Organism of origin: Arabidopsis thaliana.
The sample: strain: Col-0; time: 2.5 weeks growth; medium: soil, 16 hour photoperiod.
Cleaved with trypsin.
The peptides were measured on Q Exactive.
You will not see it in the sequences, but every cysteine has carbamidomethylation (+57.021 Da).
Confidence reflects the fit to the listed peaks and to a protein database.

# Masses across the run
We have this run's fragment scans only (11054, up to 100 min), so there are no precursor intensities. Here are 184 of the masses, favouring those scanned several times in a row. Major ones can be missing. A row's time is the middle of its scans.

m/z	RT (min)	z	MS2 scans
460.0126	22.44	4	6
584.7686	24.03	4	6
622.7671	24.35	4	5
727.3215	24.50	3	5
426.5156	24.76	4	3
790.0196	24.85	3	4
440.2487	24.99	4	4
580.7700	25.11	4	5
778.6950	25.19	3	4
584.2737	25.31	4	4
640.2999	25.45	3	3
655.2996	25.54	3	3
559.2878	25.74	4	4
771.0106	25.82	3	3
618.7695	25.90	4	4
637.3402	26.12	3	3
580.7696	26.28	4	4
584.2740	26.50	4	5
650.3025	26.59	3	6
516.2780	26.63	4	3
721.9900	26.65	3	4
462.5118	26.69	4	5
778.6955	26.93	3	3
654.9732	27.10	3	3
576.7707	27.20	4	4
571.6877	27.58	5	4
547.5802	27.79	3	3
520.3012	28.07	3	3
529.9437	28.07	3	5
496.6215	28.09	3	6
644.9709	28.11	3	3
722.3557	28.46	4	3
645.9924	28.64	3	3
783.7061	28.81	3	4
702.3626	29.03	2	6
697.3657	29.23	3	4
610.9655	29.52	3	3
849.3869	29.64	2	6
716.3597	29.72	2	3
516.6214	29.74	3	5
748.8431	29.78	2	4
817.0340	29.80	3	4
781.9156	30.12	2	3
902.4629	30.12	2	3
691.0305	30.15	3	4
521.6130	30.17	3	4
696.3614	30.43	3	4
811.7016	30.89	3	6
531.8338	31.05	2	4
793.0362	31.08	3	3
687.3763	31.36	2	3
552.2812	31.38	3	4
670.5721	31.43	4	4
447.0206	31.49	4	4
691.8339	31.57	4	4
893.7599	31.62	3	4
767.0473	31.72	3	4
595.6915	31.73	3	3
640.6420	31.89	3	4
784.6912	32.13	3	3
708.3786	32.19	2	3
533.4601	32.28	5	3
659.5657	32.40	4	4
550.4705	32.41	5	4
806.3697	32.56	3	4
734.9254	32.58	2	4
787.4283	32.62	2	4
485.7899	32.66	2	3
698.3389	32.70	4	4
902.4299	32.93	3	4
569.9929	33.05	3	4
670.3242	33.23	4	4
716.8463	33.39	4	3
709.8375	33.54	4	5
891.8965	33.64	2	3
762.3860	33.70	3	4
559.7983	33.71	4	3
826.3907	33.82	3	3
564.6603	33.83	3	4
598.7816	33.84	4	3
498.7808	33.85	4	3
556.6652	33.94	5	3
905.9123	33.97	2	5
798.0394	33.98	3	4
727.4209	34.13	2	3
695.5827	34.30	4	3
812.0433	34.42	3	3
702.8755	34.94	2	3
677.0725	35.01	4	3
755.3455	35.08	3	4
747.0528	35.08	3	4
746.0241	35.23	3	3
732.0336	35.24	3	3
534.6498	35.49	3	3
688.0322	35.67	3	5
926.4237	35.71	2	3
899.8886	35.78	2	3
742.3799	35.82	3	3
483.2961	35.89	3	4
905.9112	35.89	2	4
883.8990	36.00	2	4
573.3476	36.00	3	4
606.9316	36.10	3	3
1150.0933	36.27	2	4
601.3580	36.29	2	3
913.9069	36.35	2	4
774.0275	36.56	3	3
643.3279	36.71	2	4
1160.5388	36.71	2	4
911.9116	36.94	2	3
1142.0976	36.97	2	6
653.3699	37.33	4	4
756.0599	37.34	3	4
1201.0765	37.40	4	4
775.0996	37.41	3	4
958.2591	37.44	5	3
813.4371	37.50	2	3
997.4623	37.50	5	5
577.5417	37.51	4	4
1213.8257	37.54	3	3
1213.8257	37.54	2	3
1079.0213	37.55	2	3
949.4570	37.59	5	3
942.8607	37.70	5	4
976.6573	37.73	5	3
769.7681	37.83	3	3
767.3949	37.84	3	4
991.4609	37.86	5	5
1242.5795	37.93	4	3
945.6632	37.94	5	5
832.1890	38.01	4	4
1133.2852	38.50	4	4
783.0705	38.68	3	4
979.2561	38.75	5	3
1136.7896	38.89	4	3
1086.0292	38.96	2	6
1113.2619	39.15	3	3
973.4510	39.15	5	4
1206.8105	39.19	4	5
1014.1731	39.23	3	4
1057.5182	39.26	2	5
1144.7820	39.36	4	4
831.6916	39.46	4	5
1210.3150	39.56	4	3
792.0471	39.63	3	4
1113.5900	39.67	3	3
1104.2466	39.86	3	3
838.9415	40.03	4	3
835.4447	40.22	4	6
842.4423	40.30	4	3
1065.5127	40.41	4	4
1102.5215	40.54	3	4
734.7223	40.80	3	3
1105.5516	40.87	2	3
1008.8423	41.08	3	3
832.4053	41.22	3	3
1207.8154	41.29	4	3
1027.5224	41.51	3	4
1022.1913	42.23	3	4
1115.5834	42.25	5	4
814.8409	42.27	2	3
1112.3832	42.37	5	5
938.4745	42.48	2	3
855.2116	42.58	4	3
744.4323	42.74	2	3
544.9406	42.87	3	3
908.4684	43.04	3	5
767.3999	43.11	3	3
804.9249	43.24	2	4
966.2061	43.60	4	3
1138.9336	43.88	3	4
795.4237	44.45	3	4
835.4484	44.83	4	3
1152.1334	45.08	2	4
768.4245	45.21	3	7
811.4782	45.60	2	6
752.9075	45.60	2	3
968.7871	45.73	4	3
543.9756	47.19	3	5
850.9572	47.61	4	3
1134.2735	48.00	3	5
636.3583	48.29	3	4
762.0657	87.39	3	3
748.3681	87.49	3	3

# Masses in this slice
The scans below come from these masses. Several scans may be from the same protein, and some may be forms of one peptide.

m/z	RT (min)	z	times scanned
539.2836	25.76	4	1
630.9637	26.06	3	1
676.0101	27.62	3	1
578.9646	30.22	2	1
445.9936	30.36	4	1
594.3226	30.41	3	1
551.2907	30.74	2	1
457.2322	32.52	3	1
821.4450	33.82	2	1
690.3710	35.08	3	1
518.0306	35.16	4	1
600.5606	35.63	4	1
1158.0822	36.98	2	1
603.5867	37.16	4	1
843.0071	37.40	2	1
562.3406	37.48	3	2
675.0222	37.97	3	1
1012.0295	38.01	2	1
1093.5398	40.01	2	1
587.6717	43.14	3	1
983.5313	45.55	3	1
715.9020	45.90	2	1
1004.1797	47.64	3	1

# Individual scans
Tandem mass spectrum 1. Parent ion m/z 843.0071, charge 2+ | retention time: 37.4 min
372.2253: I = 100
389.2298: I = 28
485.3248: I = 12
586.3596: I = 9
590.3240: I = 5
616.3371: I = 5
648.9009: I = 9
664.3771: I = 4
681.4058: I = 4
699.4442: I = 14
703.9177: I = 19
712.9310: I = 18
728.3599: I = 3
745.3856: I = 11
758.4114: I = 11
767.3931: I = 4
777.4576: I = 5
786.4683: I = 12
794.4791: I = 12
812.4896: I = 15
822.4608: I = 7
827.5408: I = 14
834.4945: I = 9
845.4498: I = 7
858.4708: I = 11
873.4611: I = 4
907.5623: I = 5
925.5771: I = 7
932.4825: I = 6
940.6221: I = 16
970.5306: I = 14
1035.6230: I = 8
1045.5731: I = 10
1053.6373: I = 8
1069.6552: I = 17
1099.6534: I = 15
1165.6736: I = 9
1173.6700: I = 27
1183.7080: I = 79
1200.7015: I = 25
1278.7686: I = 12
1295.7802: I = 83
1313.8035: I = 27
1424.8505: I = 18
Fragment matches:
ion	m/z
y3 +PQK	372.2253
y5 +TI	586.3596
y6 +L	699.4442
y7 +K	827.5408
y8 +L	940.6221
y9 +E	1069.6552
y10 +N	1183.7080
y11^2+ +L	648.9009
y12 +Q	1424.8505
y12^2+	712.9310
y13^2+ +F	786.4683
b5	616.3371
b6 +E	745.3856
b7 +L	858.4708
b9 +KL	1099.6534
b10 +T	1200.7015
b11 +I	1313.8035
y11-H2O	1278.7686
y12-H2O^2+	703.9177
y13-H2O^2+	777.4576
b6-NH3	728.3599
b11-H2O	1295.7802
prec-NH3^2+	834.4945
Suggested sequence: LFQLNELKLTIPQK
Confidence in the match: almost certain, 99%
Close rivals: none in contention
Protein: D-glycerate 3-kinase, chloroplastic (GLYK, Q944I4)

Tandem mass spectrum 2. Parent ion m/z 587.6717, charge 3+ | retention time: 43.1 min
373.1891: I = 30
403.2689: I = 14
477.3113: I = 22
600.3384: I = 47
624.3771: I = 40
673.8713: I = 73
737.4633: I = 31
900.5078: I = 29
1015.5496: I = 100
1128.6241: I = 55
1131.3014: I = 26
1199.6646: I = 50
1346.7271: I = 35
Fragment matches:
ion	m/z
y4	477.3113
y5 +F	624.3771
y6 +L	737.4633
y7 +Y	900.5078
y8 +D	1015.5496
y9 +L	1128.6241
y10 +A	1199.6646
y10^2+	600.3384
y11 +F	1346.7271
y11^2+	673.8713
Suggested sequence: TTLVFALDYLFKTTK
Confidence in the match: highly likely, 90%
Close rivals: none in contention
Protein: D-glycerate 3-kinase, chloroplastic (GLYK, Q944I4)

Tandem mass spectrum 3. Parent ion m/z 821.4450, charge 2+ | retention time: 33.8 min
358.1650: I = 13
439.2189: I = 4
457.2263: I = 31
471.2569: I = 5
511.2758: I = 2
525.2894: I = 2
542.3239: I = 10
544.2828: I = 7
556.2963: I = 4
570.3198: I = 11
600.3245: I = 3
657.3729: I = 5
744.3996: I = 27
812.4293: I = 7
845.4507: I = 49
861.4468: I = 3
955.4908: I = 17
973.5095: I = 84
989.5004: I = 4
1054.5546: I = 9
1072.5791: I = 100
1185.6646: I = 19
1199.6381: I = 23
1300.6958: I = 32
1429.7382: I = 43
Fragment matches:
ion	m/z
y5	544.2828
y6 +I	657.3729
y7 +S	744.3996
y8 +T	845.4507
y9 +Q	973.5095
y10 +V	1072.5791
y11 +I	1185.6646
y12 +D	1300.6958
y13 +E	1429.7382
b4	457.2263
b5 +I	570.3198
y9-H2O	955.4908
y10-H2O	1054.5546
b4-H2O	439.2189
a5	542.3239
prec-H2O^2+	812.4293
int. EDI	358.1650
Suggested sequence: LVEDIVQTSINTGPR
Confidence in the match: almost certain, 99%
Close rivals: none in contention
Protein: Uncharacterized aarF domain-containing protein kinase At5g05200, chloroplastic (At5g05200, Q9ASX5)

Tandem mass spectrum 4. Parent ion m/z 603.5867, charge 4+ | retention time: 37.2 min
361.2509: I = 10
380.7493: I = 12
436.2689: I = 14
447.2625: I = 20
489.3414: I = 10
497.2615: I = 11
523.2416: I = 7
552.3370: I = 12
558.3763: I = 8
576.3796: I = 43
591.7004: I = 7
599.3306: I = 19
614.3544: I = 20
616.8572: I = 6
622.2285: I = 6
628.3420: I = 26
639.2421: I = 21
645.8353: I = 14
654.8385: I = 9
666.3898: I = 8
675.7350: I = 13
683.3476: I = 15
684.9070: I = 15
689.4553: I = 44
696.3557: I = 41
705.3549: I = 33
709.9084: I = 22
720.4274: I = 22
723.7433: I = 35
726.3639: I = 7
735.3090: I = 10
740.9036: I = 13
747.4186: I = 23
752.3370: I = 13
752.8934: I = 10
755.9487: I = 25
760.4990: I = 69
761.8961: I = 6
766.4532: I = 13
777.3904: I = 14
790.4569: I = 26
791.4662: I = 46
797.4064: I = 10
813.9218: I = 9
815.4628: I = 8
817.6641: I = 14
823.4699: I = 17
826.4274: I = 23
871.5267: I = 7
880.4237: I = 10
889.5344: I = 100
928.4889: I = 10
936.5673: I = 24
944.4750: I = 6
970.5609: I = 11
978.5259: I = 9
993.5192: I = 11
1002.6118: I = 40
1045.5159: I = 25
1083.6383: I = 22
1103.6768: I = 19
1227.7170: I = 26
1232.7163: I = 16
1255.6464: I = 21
Fragment matches:
ion	m/z
y3 +LTK	361.2509
y4 +K	489.3414
y5 +S	576.3796
y6 +L	689.4553
y7 +A	760.4990
y7^2+	380.7493
y8 +E	889.5344
y9 +L	1002.6118
y10 +T	1103.6768
y10^2+	552.3370
y11 +E	1232.7163
y11^2+	616.8572
y12^2+ +V	666.3898
y13^2+ +S	709.9084
y14^2+ +L	766.4532
y16^3+ +LK	591.7004
y18^3+ +HD	675.7350
y20^3+ +GS	723.7433
y21^3+ +A	747.4186
b7	639.2421
b8 +L	752.3370
b9 +K	880.4237
b10 +L	993.5192
b10^2+	497.2615
b13^2+ +SVE	654.8385
b14^2+ +T	705.3549
b15^2+ +L	761.8961
b16^2+ +E	826.4274
y8-H2O	871.5267
y8-H2O^2+	436.2689
b7-NH3	622.2285
b8-NH3	735.3090
b13-H2O^2+	645.8353
b14-H2O^2+	696.3557
b15-H2O^2+	752.8934
prec-NH3^4+	599.3306
Suggested sequence: GNAGSHDLKLSVETLEALSKLTK
Confidence in the match: almost certain, 99%
Close rivals: none in contention
Protein: D-glycerate 3-kinase, chloroplastic (GLYK, Q944I4)

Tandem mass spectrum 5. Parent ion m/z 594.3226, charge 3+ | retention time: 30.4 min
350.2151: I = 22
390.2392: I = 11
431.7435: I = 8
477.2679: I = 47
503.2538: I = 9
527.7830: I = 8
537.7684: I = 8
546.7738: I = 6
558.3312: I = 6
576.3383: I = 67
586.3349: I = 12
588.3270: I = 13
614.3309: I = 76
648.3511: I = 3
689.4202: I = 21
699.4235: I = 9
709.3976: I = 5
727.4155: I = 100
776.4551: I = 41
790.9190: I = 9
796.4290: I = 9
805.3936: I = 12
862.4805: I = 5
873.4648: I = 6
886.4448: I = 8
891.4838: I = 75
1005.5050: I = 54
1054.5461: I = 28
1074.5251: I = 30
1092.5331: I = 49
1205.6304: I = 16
Fragment matches:
ion	m/z
y3 +KDK	390.2392
y4 +S	477.2679
y5 +V	576.3383
y6 +L	689.4202
y7 +S	776.4551
y8 +D	891.4838
y9 +Y	1054.5461
y9^2+	527.7830
y13^2+	790.9190
b5	614.3309
b6 +L	727.4155
b8 +YD	1005.5050
b8^2+	503.2538
b9 +S	1092.5331
b9^2+	546.7738
b10 +L	1205.6304
y5-H2O	558.3312
y8-H2O	873.4648
b6-H2O	709.3976
b9-H2O	1074.5251
b9-H2O^2+	537.7684
a5	586.3349
a6	699.4235
prec-H2O^3+	588.3270
Suggested sequence: TVRQELYDSLVSKDK
Confidence in the match: almost certain, 99%
Close rivals: none in contention
Protein: Aspartate aminotransferase, chloroplastic (ASP5, P46248)

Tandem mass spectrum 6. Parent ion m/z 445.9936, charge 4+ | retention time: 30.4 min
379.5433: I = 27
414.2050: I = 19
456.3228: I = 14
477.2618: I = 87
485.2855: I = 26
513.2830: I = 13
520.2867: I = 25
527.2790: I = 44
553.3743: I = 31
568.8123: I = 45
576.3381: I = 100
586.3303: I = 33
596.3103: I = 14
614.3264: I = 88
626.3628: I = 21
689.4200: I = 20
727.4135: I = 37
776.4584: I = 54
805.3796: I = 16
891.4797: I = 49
Same neutral mass as scan 5, in a different charge state and at about the same time. Recurring here: that scan's b5, b6, y4, y5, y6, y7 and y8.
Fragment matches:
ion	m/z
y4	477.2618
y5 +V	576.3381
y6 +L	689.4200
y7 +S	776.4584
y8 +D	891.4797
b4	485.2855
b5 +E	614.3264
b6 +L	727.4135
b5-H2O	596.3103
a5	586.3303
int. VRQE	513.2830
Suggested sequence: TVRQELYDSLVSKDK
Confidence in the match: almost certain, 99%
Close rivals: none in contention
Protein: Aspartate aminotransferase, chloroplastic (ASP5, P46248)

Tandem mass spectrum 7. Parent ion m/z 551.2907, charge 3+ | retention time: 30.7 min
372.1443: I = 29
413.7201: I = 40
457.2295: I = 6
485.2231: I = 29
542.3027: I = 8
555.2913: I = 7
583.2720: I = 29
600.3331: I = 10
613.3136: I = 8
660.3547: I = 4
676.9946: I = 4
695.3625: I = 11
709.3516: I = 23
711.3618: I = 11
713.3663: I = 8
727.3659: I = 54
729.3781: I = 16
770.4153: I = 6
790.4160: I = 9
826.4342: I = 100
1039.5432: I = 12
Fragment matches:
ion	m/z
y5	600.3331
y6 +E	729.3781
y9 +NVP	1039.5432
b3 +[Acetyl]-AEE	372.1443
b4 +I	485.2231
b5 +K	613.3136
b6 +N	727.3659
b7 +V	826.4342
b7^2+	413.7201
y6-H2O	711.3618
b6-H2O	709.3516
a4	457.2295
int. PEQEV	583.2720
Suggested sequence: [Acetyl]-AEEIKNVPEQEVPK
Confidence in the match: almost certain, 99%
Close rivals: none in contention
Protein: Dehydrin ERD14 (ERD14, P42763)

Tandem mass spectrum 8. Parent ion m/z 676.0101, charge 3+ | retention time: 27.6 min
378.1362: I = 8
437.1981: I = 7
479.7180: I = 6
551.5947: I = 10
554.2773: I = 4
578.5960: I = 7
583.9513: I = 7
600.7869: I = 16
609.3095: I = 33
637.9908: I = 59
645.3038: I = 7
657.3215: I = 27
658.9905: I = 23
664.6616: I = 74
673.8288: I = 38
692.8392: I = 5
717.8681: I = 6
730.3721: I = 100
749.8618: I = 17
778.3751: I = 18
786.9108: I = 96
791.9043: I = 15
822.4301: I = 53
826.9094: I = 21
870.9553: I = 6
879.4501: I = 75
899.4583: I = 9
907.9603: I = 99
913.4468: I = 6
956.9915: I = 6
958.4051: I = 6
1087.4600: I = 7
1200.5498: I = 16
Fragment matches:
ion	m/z
y11^2+	609.3095
y12^2+ +E	673.8288
y13^2+ +L	730.3721
y14^2+ +L	786.9108
y15^2+ +A	822.4301
y16^2+ +N	879.4501
y17^2+ +G	907.9603
y18^3+ +P	637.9908
y11-NH3^2+	600.7869
y17-NH3^2+	899.4583
Suggested sequence: NPGNALLEYRGNAGSHDLK
Confidence in the match: highly likely, 90%
Close rivals: none in contention
Protein: D-glycerate 3-kinase, chloroplastic (GLYK, Q944I4)

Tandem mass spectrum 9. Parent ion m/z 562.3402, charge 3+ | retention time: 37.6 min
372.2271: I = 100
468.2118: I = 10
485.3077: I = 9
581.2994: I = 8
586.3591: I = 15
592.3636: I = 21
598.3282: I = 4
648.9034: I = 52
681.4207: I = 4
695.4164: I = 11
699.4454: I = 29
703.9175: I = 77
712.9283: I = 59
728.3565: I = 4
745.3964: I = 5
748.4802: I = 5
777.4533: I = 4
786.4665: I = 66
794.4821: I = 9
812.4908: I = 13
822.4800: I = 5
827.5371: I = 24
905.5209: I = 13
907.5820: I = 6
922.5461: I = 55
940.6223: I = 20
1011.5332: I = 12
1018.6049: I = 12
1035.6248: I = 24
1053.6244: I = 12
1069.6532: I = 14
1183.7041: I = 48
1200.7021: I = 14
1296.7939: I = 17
Same neutral mass as scan 1, at another charge and at about the same time. Shared peaks include that scan's y6, y7, y8, y9, y10, y11^2+, y12^2+ and y13^2+.
Fragment matches:
ion	m/z
y3 +PQK	372.2271
y4 +I	485.3077
y5 +T	586.3591
y6 +L	699.4454
y7 +K	827.5371
y8 +L	940.6223
y9 +E	1069.6532
y10 +N	1183.7041
y10^2+	592.3636
y11 +L	1296.7939
y11^2+	648.9034
y12^2+ +Q	712.9283
y13^2+ +F	786.4665
b6	745.3964
b10	1200.7021
y6-H2O	681.4207
y12-H2O^2+	703.9175
y13-H2O^2+	777.4533
b5-H2O	598.3282
b6-NH3	728.3565
Suggested sequence: LFQLNELKLTIPQK
Confidence in the match: almost certain, 99%
Close rivals: none in contention
Protein: D-glycerate 3-kinase, chloroplastic (GLYK, Q944I4)

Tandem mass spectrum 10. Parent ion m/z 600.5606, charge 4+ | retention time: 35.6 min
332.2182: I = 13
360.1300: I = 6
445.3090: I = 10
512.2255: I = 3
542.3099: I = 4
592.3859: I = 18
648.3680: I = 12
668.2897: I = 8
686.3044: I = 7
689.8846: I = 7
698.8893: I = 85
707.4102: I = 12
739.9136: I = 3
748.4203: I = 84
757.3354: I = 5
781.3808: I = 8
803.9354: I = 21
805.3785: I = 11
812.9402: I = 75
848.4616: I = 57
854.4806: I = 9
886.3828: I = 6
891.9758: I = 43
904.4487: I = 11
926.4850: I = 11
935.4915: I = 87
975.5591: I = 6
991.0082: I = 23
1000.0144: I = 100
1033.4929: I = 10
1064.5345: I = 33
Fragment matches:
ion	m/z
y5	592.3859
y6 +D	707.4102
y7 +F	854.4806
y11^2+	648.3680
y12^2+ +T	698.8893
y13^2+ +V	748.4203
y14^2+ +E	812.9402
y15^2+ +A	848.4616
y16^2+ +S	891.9758
y17^2+ +S	935.4915
y18^2+ +E	1000.0144
y19^2+ +E	1064.5345
y12-H2O^2+	689.8846
y13-NH3^2+	739.9136
y14-H2O^2+	803.9354
y17-H2O^2+	926.4850
y18-H2O^2+	991.0082
b7-H2O	686.3044
b8-H2O	757.3354
b9-H2O	886.3828
Suggested sequence: VATEESSAEVTDRGLFDFLGKK
Confidence in the match: almost certain, 99%
Close rivals: none in contention
Protein: Dehydrin ERD14 (ERD14, P42763)

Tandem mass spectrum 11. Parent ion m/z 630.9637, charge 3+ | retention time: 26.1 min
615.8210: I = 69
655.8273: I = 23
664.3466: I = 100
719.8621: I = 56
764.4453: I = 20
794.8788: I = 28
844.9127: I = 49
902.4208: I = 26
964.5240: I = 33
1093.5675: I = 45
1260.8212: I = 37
Fragment matches:
ion	m/z
y6	764.4453
y8 +AE	964.5240
y9 +E	1093.5675
y10^2+ +H	615.8210
y11^2+ +P	664.3466
y14^2+ +TME	844.9127
y15^2+ +D	902.4208
y11-NH3^2+	655.8273
y12-H2O^2+	719.8621
Suggested sequence: SDTMEPHEAETFVNKR
Confidence in the match: highly likely, 90%
Close rivals: none in contention
Protein: Proline iminopeptidase (PIP, P93732)

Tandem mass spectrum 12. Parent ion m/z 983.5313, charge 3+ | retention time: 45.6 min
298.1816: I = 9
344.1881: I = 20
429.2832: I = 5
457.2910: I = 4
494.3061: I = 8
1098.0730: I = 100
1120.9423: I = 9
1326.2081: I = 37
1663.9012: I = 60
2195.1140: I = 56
Fragment matches:
ion	m/z
y14	1663.9012
y19	2195.1140
y19^2+	1098.0730
y23^2+	1326.2081
b3 +[Acetyl]-AAL	298.1816
b5 +PV	494.3061
Suggested sequence: [Acetyl]-AALPVFIPAESFPSILSHETLINHFR
Confidence in the match: about even, 60%
Close rivals: none in contention
Protein: Protein SAR DEFICIENT 4 (SARD4, Q9FLY0), if the peptide is right

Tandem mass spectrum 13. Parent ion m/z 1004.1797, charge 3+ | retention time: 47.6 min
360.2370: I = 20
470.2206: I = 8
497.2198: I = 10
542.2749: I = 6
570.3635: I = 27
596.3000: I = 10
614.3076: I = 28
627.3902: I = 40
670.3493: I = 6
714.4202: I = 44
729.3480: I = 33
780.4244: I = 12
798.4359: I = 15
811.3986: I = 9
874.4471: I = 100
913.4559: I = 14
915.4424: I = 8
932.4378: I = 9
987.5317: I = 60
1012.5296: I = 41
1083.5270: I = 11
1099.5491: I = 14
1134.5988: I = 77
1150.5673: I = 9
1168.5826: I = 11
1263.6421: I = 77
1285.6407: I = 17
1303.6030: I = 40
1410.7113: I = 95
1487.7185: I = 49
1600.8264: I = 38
Fragment matches:
ion	m/z
y5	570.3635
y6 +G	627.3902
y7 +S	714.4202
y8 +C	874.4471
y9 +I	987.5317
y10 +F	1134.5988
y11 +E	1263.6421
y12 +F	1410.7113
b8	798.4359
b9 +D	913.4559
b10 +V	1012.5296
b11 +S	1099.5491
b15	1487.7185
b16 +L	1600.8264
y14-NH3^2+	811.3986
b8-H2O	780.4244
b12-H2O	1168.5826
Suggested sequence: ALPTTNTVDVSSVSDLFEFICSGPLVNK
Confidence in the match: almost certain, 99%
Close rivals: none in contention
Protein: D-glycerate 3-kinase, chloroplastic (GLYK, Q944I4)

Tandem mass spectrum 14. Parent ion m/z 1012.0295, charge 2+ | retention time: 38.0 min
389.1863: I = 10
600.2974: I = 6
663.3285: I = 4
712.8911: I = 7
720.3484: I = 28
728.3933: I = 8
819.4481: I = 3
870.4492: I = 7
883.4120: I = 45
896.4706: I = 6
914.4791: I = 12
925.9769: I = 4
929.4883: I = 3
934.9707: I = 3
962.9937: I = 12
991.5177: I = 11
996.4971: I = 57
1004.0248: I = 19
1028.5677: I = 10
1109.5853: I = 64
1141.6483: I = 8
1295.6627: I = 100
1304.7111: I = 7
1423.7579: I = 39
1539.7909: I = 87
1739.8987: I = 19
Fragment matches:
ion	m/z
y5	663.3285
y6 +G	720.3484
y7 +Y	883.4120
y8 +L	996.4971
y9 +L	1109.5853
y10 +W	1295.6627
y11 +K	1423.7579
b6	600.2974
b7 +K	728.3933
b8 +W	914.4791
b8-H2O	896.4706
Suggested sequence: VGQSIDKWLLYGSQLCR
Confidence in the match: highly likely, 90%
Close rivals: none in contention
Protein: D-glycerate 3-kinase, chloroplastic (GLYK, Q944I4)

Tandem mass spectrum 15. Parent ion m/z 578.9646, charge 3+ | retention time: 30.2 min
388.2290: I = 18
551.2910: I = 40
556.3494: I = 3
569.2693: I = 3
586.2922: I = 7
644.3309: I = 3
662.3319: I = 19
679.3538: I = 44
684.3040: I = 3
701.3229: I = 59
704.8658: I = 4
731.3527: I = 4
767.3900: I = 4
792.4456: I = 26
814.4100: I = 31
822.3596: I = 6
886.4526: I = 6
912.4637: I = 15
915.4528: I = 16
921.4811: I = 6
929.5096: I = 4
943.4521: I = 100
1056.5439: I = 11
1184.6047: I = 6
Fragment matches:
ion	m/z
y4	388.2290
y5 +Y	551.2910
y6 +Q	679.3538
y7 +I	792.4456
y8 +E	921.4811
b5	586.2922
b6 +D	701.3229
b7 +L	814.4100
b8 +E	943.4521
b9 +I	1056.5439
b10 +Q	1184.6047
y6-NH3	662.3319
b5-NH3	569.2693
b6-NH3	684.3040
a8	915.4528
Suggested sequence: RLNSDDLEIQYAAAR
Confidence in the match: almost certain, 99%
Close rivals: none in contention
Protein: Proline iminopeptidase (PIP, P93732)

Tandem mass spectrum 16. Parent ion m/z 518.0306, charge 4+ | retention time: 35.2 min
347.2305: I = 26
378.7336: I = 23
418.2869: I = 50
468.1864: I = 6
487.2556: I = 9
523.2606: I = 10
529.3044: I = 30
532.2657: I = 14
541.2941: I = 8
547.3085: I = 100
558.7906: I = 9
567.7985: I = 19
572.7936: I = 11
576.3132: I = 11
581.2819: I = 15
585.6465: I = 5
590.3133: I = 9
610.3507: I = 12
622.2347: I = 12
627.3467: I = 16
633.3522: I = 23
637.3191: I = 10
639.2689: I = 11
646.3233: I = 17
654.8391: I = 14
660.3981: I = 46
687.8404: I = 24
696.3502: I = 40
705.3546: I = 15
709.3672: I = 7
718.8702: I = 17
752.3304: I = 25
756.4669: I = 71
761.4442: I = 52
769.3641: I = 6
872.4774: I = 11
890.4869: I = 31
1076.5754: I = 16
Relative to scan 4, this peptide measures about 342.22 Da lighter. The peaks in common include that scan's b8, b13^2+ and b14^2+. Moved by the same mass: scan 4's y6 to 347.2305 (y3 here), y8 to 547.3085 (y5 here), y9 to 660.3981 (y6 here), y10 to 761.4442 (y7 here), y11 to 890.4869 (y8 here).
Fragment matches:
ion	m/z
y3 +LSK	347.2305
y5 +EA	547.3085
y6 +L	660.3981
y7 +T	761.4442
y8 +E	890.4869
y10 +SV	1076.5754
y18^3+	633.3522
b8	752.3304
b12^2+	590.3133
b13^2+ +E	654.8391
b14^2+ +T	705.3546
y5-H2O	529.3044
y8-H2O	872.4774
b11-NH3^2+	532.2657
b13-NH3^2+	646.3233
b14-H2O^2+	696.3502
Suggested sequence: GNAGSHDLKLSVETLEALSK
Confidence in the match: highly likely, 90%
Close rivals: none in contention
Protein: D-glycerate 3-kinase, chloroplastic (GLYK, Q944I4)

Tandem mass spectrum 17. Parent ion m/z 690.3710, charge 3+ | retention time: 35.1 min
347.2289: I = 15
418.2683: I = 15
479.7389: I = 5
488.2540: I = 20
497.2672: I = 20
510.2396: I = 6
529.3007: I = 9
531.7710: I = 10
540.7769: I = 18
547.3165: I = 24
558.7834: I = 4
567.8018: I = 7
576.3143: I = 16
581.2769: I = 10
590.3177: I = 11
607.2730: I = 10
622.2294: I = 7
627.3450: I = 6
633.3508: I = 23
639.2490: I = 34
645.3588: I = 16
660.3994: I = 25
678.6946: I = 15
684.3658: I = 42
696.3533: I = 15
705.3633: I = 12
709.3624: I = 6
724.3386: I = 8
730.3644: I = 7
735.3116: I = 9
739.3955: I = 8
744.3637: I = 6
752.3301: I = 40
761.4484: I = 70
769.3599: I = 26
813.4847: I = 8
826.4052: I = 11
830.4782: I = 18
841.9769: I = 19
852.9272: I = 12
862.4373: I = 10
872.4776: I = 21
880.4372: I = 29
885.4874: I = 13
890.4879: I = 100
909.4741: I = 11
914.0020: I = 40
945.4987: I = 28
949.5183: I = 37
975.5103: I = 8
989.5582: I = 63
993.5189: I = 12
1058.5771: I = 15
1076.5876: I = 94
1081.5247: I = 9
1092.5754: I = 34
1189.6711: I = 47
The same neutral mass as scan 16, at another charge and at about the same time. Recurring here: that scan's b14^2+, y3, y5, y6, y7, y8, y10 and y18^3+.
Fragment matches:
ion	m/z
y3 +LSK	347.2289
y4 +A	418.2683
y5 +E	547.3165
y6 +L	660.3994
y7 +T	761.4484
y8 +E	890.4879
y9 +V	989.5582
y10 +S	1076.5876
y11 +L	1189.6711
y15^2+	841.9769
y16^2+ +S	885.4874
y17^2+ +G	914.0020
y18^2+ +A	949.5183
y18^3+	633.3508
b7	639.2490
b8 +L	752.3301
b9 +K	880.4372
b10 +L	993.5189
b10^2+	497.2672
b11^2+ +S	540.7769
b12^2+ +V	590.3177
b14^2+ +ET	705.3633
b16^2+ +LE	826.4052
y5-H2O	529.3007
y8-H2O	872.4776
y10-H2O	1058.5771
b7-NH3	622.2294
b8-NH3	735.3116
b9-H2O	862.4373
b10-H2O	975.5103
b10-H2O^2+	488.2540
b11-H2O^2+	531.7710
b14-H2O^2+	696.3533
b17-H2O^2+	852.9272
b18-H2O^2+	909.4741
a8	724.3386
prec-H2O^3+	684.3658
Suggested sequence: GNAGSHDLKLSVETLEALSK
Confidence in the match: almost certain, 99%
Close rivals: none in contention
Protein: D-glycerate 3-kinase, chloroplastic (GLYK, Q944I4)

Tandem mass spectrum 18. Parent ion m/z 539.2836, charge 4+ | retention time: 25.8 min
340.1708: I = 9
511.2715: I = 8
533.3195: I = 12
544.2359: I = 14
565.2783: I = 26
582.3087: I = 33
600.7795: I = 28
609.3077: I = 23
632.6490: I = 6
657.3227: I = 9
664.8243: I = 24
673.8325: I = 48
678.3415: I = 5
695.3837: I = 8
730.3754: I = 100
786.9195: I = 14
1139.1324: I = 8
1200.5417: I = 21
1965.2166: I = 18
Against scan 8, this peptide measures about 128.10 Da heavier. Shared peaks include that scan's y11^2+, y12^2+, y13^2+ and y14^2+.
Fragment matches:
ion	m/z
y11^2+	609.3077
y12^2+ +E	673.8325
y13^2+ +L	730.3754
y14^2+ +L	786.9195
b5	511.2715
b6 +A	582.3087
b7 +L	695.3837
y11-NH3^2+	600.7795
y12-H2O^2+	664.8243
b6-NH3	565.2783
Suggested sequence: KNPGNALLEYRGNAGSHDLK
Confidence in the match: highly likely, 90%
Close rivals: none in contention
Protein: D-glycerate 3-kinase, chloroplastic (GLYK, Q944I4)

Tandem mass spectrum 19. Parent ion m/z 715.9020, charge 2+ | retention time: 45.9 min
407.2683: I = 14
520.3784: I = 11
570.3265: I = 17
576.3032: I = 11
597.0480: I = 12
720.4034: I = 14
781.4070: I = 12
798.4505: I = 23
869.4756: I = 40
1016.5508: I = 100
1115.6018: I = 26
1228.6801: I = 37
Fragment matches:
ion	m/z
y3 +LFK	407.2683
y4 +Y	570.3265
y6 +LD	798.4505
y7 +A	869.4756
y8 +F	1016.5508
y9 +V	1115.6018
y10 +L	1228.6801
y6-NH3	781.4070
Suggested sequence: TTLVFALDYLFK
Confidence in the match: almost certain, 99%
Close rivals: none in contention
Protein: D-glycerate 3-kinase, chloroplastic (GLYK, Q944I4)

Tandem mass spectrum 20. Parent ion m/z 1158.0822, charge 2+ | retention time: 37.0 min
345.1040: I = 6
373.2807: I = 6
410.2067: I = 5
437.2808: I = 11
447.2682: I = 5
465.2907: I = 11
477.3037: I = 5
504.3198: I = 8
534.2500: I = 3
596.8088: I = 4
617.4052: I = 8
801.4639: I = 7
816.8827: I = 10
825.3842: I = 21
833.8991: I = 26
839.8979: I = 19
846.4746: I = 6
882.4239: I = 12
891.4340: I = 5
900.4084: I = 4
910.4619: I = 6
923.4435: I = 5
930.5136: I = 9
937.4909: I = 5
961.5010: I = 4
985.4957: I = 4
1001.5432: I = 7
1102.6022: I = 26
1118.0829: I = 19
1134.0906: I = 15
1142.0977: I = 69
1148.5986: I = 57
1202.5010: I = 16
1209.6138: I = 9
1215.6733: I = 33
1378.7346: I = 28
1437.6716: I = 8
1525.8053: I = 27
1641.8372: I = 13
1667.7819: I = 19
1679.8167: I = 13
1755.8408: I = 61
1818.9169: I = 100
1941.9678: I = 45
Fragment matches:
ion	m/z
y7	801.4639
y8 +E	930.5136
y9 +A	1001.5432
y10 +T	1102.6022
y11 +L	1215.6733
y12 +Y	1378.7346
y13 +F	1525.8053
y15 +DD	1755.8408
y17 +SV	1941.9678
prec-H2O^2+	1148.5986
Suggested sequence: SATISVDDFYLTAEGQAELRK isolated at M+1
Confidence in the match: highly likely, 90%
Close rivals: none in contention
Protein: D-glycerate 3-kinase, chloroplastic (GLYK, Q944I4)

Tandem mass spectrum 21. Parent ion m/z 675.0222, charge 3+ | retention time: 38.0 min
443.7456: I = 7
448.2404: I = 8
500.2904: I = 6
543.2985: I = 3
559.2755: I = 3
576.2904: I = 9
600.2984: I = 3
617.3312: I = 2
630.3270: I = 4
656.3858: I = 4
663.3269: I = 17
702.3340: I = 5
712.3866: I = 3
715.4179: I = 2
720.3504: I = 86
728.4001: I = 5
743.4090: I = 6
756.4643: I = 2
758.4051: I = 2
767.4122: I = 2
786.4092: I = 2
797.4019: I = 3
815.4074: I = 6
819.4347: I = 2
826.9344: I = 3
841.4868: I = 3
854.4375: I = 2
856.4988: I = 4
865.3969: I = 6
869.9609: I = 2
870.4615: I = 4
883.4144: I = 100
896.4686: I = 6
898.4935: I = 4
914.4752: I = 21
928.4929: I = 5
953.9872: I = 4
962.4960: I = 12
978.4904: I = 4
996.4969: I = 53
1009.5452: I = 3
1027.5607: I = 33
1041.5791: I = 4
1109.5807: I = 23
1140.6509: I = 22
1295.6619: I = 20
Same neutral mass as scan 14, in a different charge state and at about the same time. The peaks in common include that scan's b7, b8, y5, y6, y7, y8, y9 and y10.
Fragment matches:
ion	m/z
y3 +LCR	448.2404
y4 +Q	576.2904
y5 +S	663.3269
y6 +G	720.3504
y7 +Y	883.4144
y8 +L	996.4969
y9 +L	1109.5807
y10 +W	1295.6619
y11^2+ +K	712.3866
y14^2+ +SID	869.9609
y16^2+ +GQ	962.4960
b6	600.2984
b7 +K	728.4001
b8 +W	914.4752
b9 +L	1027.5607
b10 +L	1140.6509
y4-NH3	559.2755
y6-H2O	702.3340
y7-H2O	865.3969
y8-H2O	978.4904
y16-NH3^2+	953.9872
b8-H2O	896.4686
b9-H2O	1009.5452
int. IDKW	543.2985
y14^2+ isotope	870.4615
Suggested sequence: VGQSIDKWLLYGSQLCR
Confidence in the match: almost certain, 99%
Close rivals: none in contention
Protein: D-glycerate 3-kinase, chloroplastic (GLYK, Q944I4)

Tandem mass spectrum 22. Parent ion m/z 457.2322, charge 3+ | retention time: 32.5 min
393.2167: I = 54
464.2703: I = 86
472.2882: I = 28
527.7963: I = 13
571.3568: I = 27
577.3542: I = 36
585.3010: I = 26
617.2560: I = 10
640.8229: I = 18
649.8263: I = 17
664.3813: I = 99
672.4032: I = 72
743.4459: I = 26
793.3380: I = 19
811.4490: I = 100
Fragment matches:
ion	m/z
y3 +FAR	393.2167
y4 +A	464.2703
y5 +L	577.3542
y6 +S	664.3813
y7 +F	811.4490
y9^2+ +DK	527.7963
y10^2+ +D	585.3010
y11^2+ +E	649.8263
b7	793.3380
y11-H2O^2+	640.8229
Suggested sequence: AEDDKFSLAFAR
Confidence in the match: almost certain, 99%
Close rivals: none in contention
Protein: Proline iminopeptidase (PIP, P93732)

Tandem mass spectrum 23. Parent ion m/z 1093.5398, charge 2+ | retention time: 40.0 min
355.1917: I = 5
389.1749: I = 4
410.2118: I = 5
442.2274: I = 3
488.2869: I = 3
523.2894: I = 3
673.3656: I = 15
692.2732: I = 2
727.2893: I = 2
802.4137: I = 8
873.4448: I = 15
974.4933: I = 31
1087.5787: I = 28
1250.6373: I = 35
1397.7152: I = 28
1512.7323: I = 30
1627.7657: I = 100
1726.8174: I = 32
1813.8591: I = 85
Fragment matches:
ion	m/z
y4	488.2869
y6 +GQ	673.3656
y7 +E	802.4137
y8 +A	873.4448
y9 +T	974.4933
y10 +L	1087.5787
y11 +Y	1250.6373
y12 +F	1397.7152
y13 +D	1512.7323
y14 +D	1627.7657
y15 +V	1726.8174
y16 +S	1813.8591
b4-H2O	355.1917
b5-H2O	442.2274
Suggested sequence: SATISVDDFYLTAEGQAELR
Confidence in the match: almost certain, 99%
Close rivals: none in contention
Protein: D-glycerate 3-kinase, chloroplastic (GLYK, Q944I4)

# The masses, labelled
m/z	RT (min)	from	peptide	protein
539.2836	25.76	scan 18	KNPGNALLEYRGNAGSHDLK	GLYK
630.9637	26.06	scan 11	SDTMEPHEAETFVNKR	PIP
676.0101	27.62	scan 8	NPGNALLEYRGNAGSHDLK	GLYK
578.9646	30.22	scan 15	RLNSDDLEIQYAAAR	PIP
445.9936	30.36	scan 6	TVRQELYDSLVSKDK	ASP5
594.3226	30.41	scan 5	TVRQELYDSLVSKDK	ASP5
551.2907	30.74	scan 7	[Acetyl]-AEEIKNVPEQEVPK	ERD14
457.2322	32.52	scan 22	AEDDKFSLAFAR	PIP
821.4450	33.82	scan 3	LVEDIVQTSINTGPR	At5g05200
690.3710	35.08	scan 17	GNAGSHDLKLSVETLEALSK	GLYK
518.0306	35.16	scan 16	GNAGSHDLKLSVETLEALSK	GLYK
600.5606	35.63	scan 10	VATEESSAEVTDRGLFDFLGKK	ERD14
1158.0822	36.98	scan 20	SATISVDDFYLTAEGQAELRK isolated at M+1	GLYK
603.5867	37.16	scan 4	GNAGSHDLKLSVETLEALSKLTK	GLYK
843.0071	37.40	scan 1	LFQLNELKLTIPQK	GLYK
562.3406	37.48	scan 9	LFQLNELKLTIPQK	GLYK
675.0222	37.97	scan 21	VGQSIDKWLLYGSQLCR	GLYK
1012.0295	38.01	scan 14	VGQSIDKWLLYGSQLCR	GLYK
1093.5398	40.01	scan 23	SATISVDDFYLTAEGQAELR	GLYK
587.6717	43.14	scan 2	TTLVFALDYLFKTTK	GLYK
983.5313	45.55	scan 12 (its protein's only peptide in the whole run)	[Acetyl]-AALPVFIPAESFPSILSHETLINHFR (uncertain)	SARD4, if the peptide is right (rests on one peptide)
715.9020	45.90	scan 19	TTLVFALDYLFK	GLYK
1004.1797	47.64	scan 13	ALPTTNTVDVSSVSDLFEFICSGPLVNK	GLYK

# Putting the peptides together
- Scans 1, 2, 4, 8, 9, 13, 14, 16, 17, 18, 19, 20, 21 and 23: 11 peptides of D-glycerate 3-kinase, chloroplastic (GLYK, Q944I4). These scans cover residues 110-137, 145-175, 222-236 and 239-293 of its 456 residues.
- Scans 7 and 10: 2 peptides of Dehydrin ERD14 (ERD14, P42763). These scans cover residues 2-37 of its 185 residues.
- Scans 11, 15 and 22: 3 peptides of Proline iminopeptidase (PIP, P93732). These scans cover residues 49-64, 244-258 and 280-291 of its 380 residues.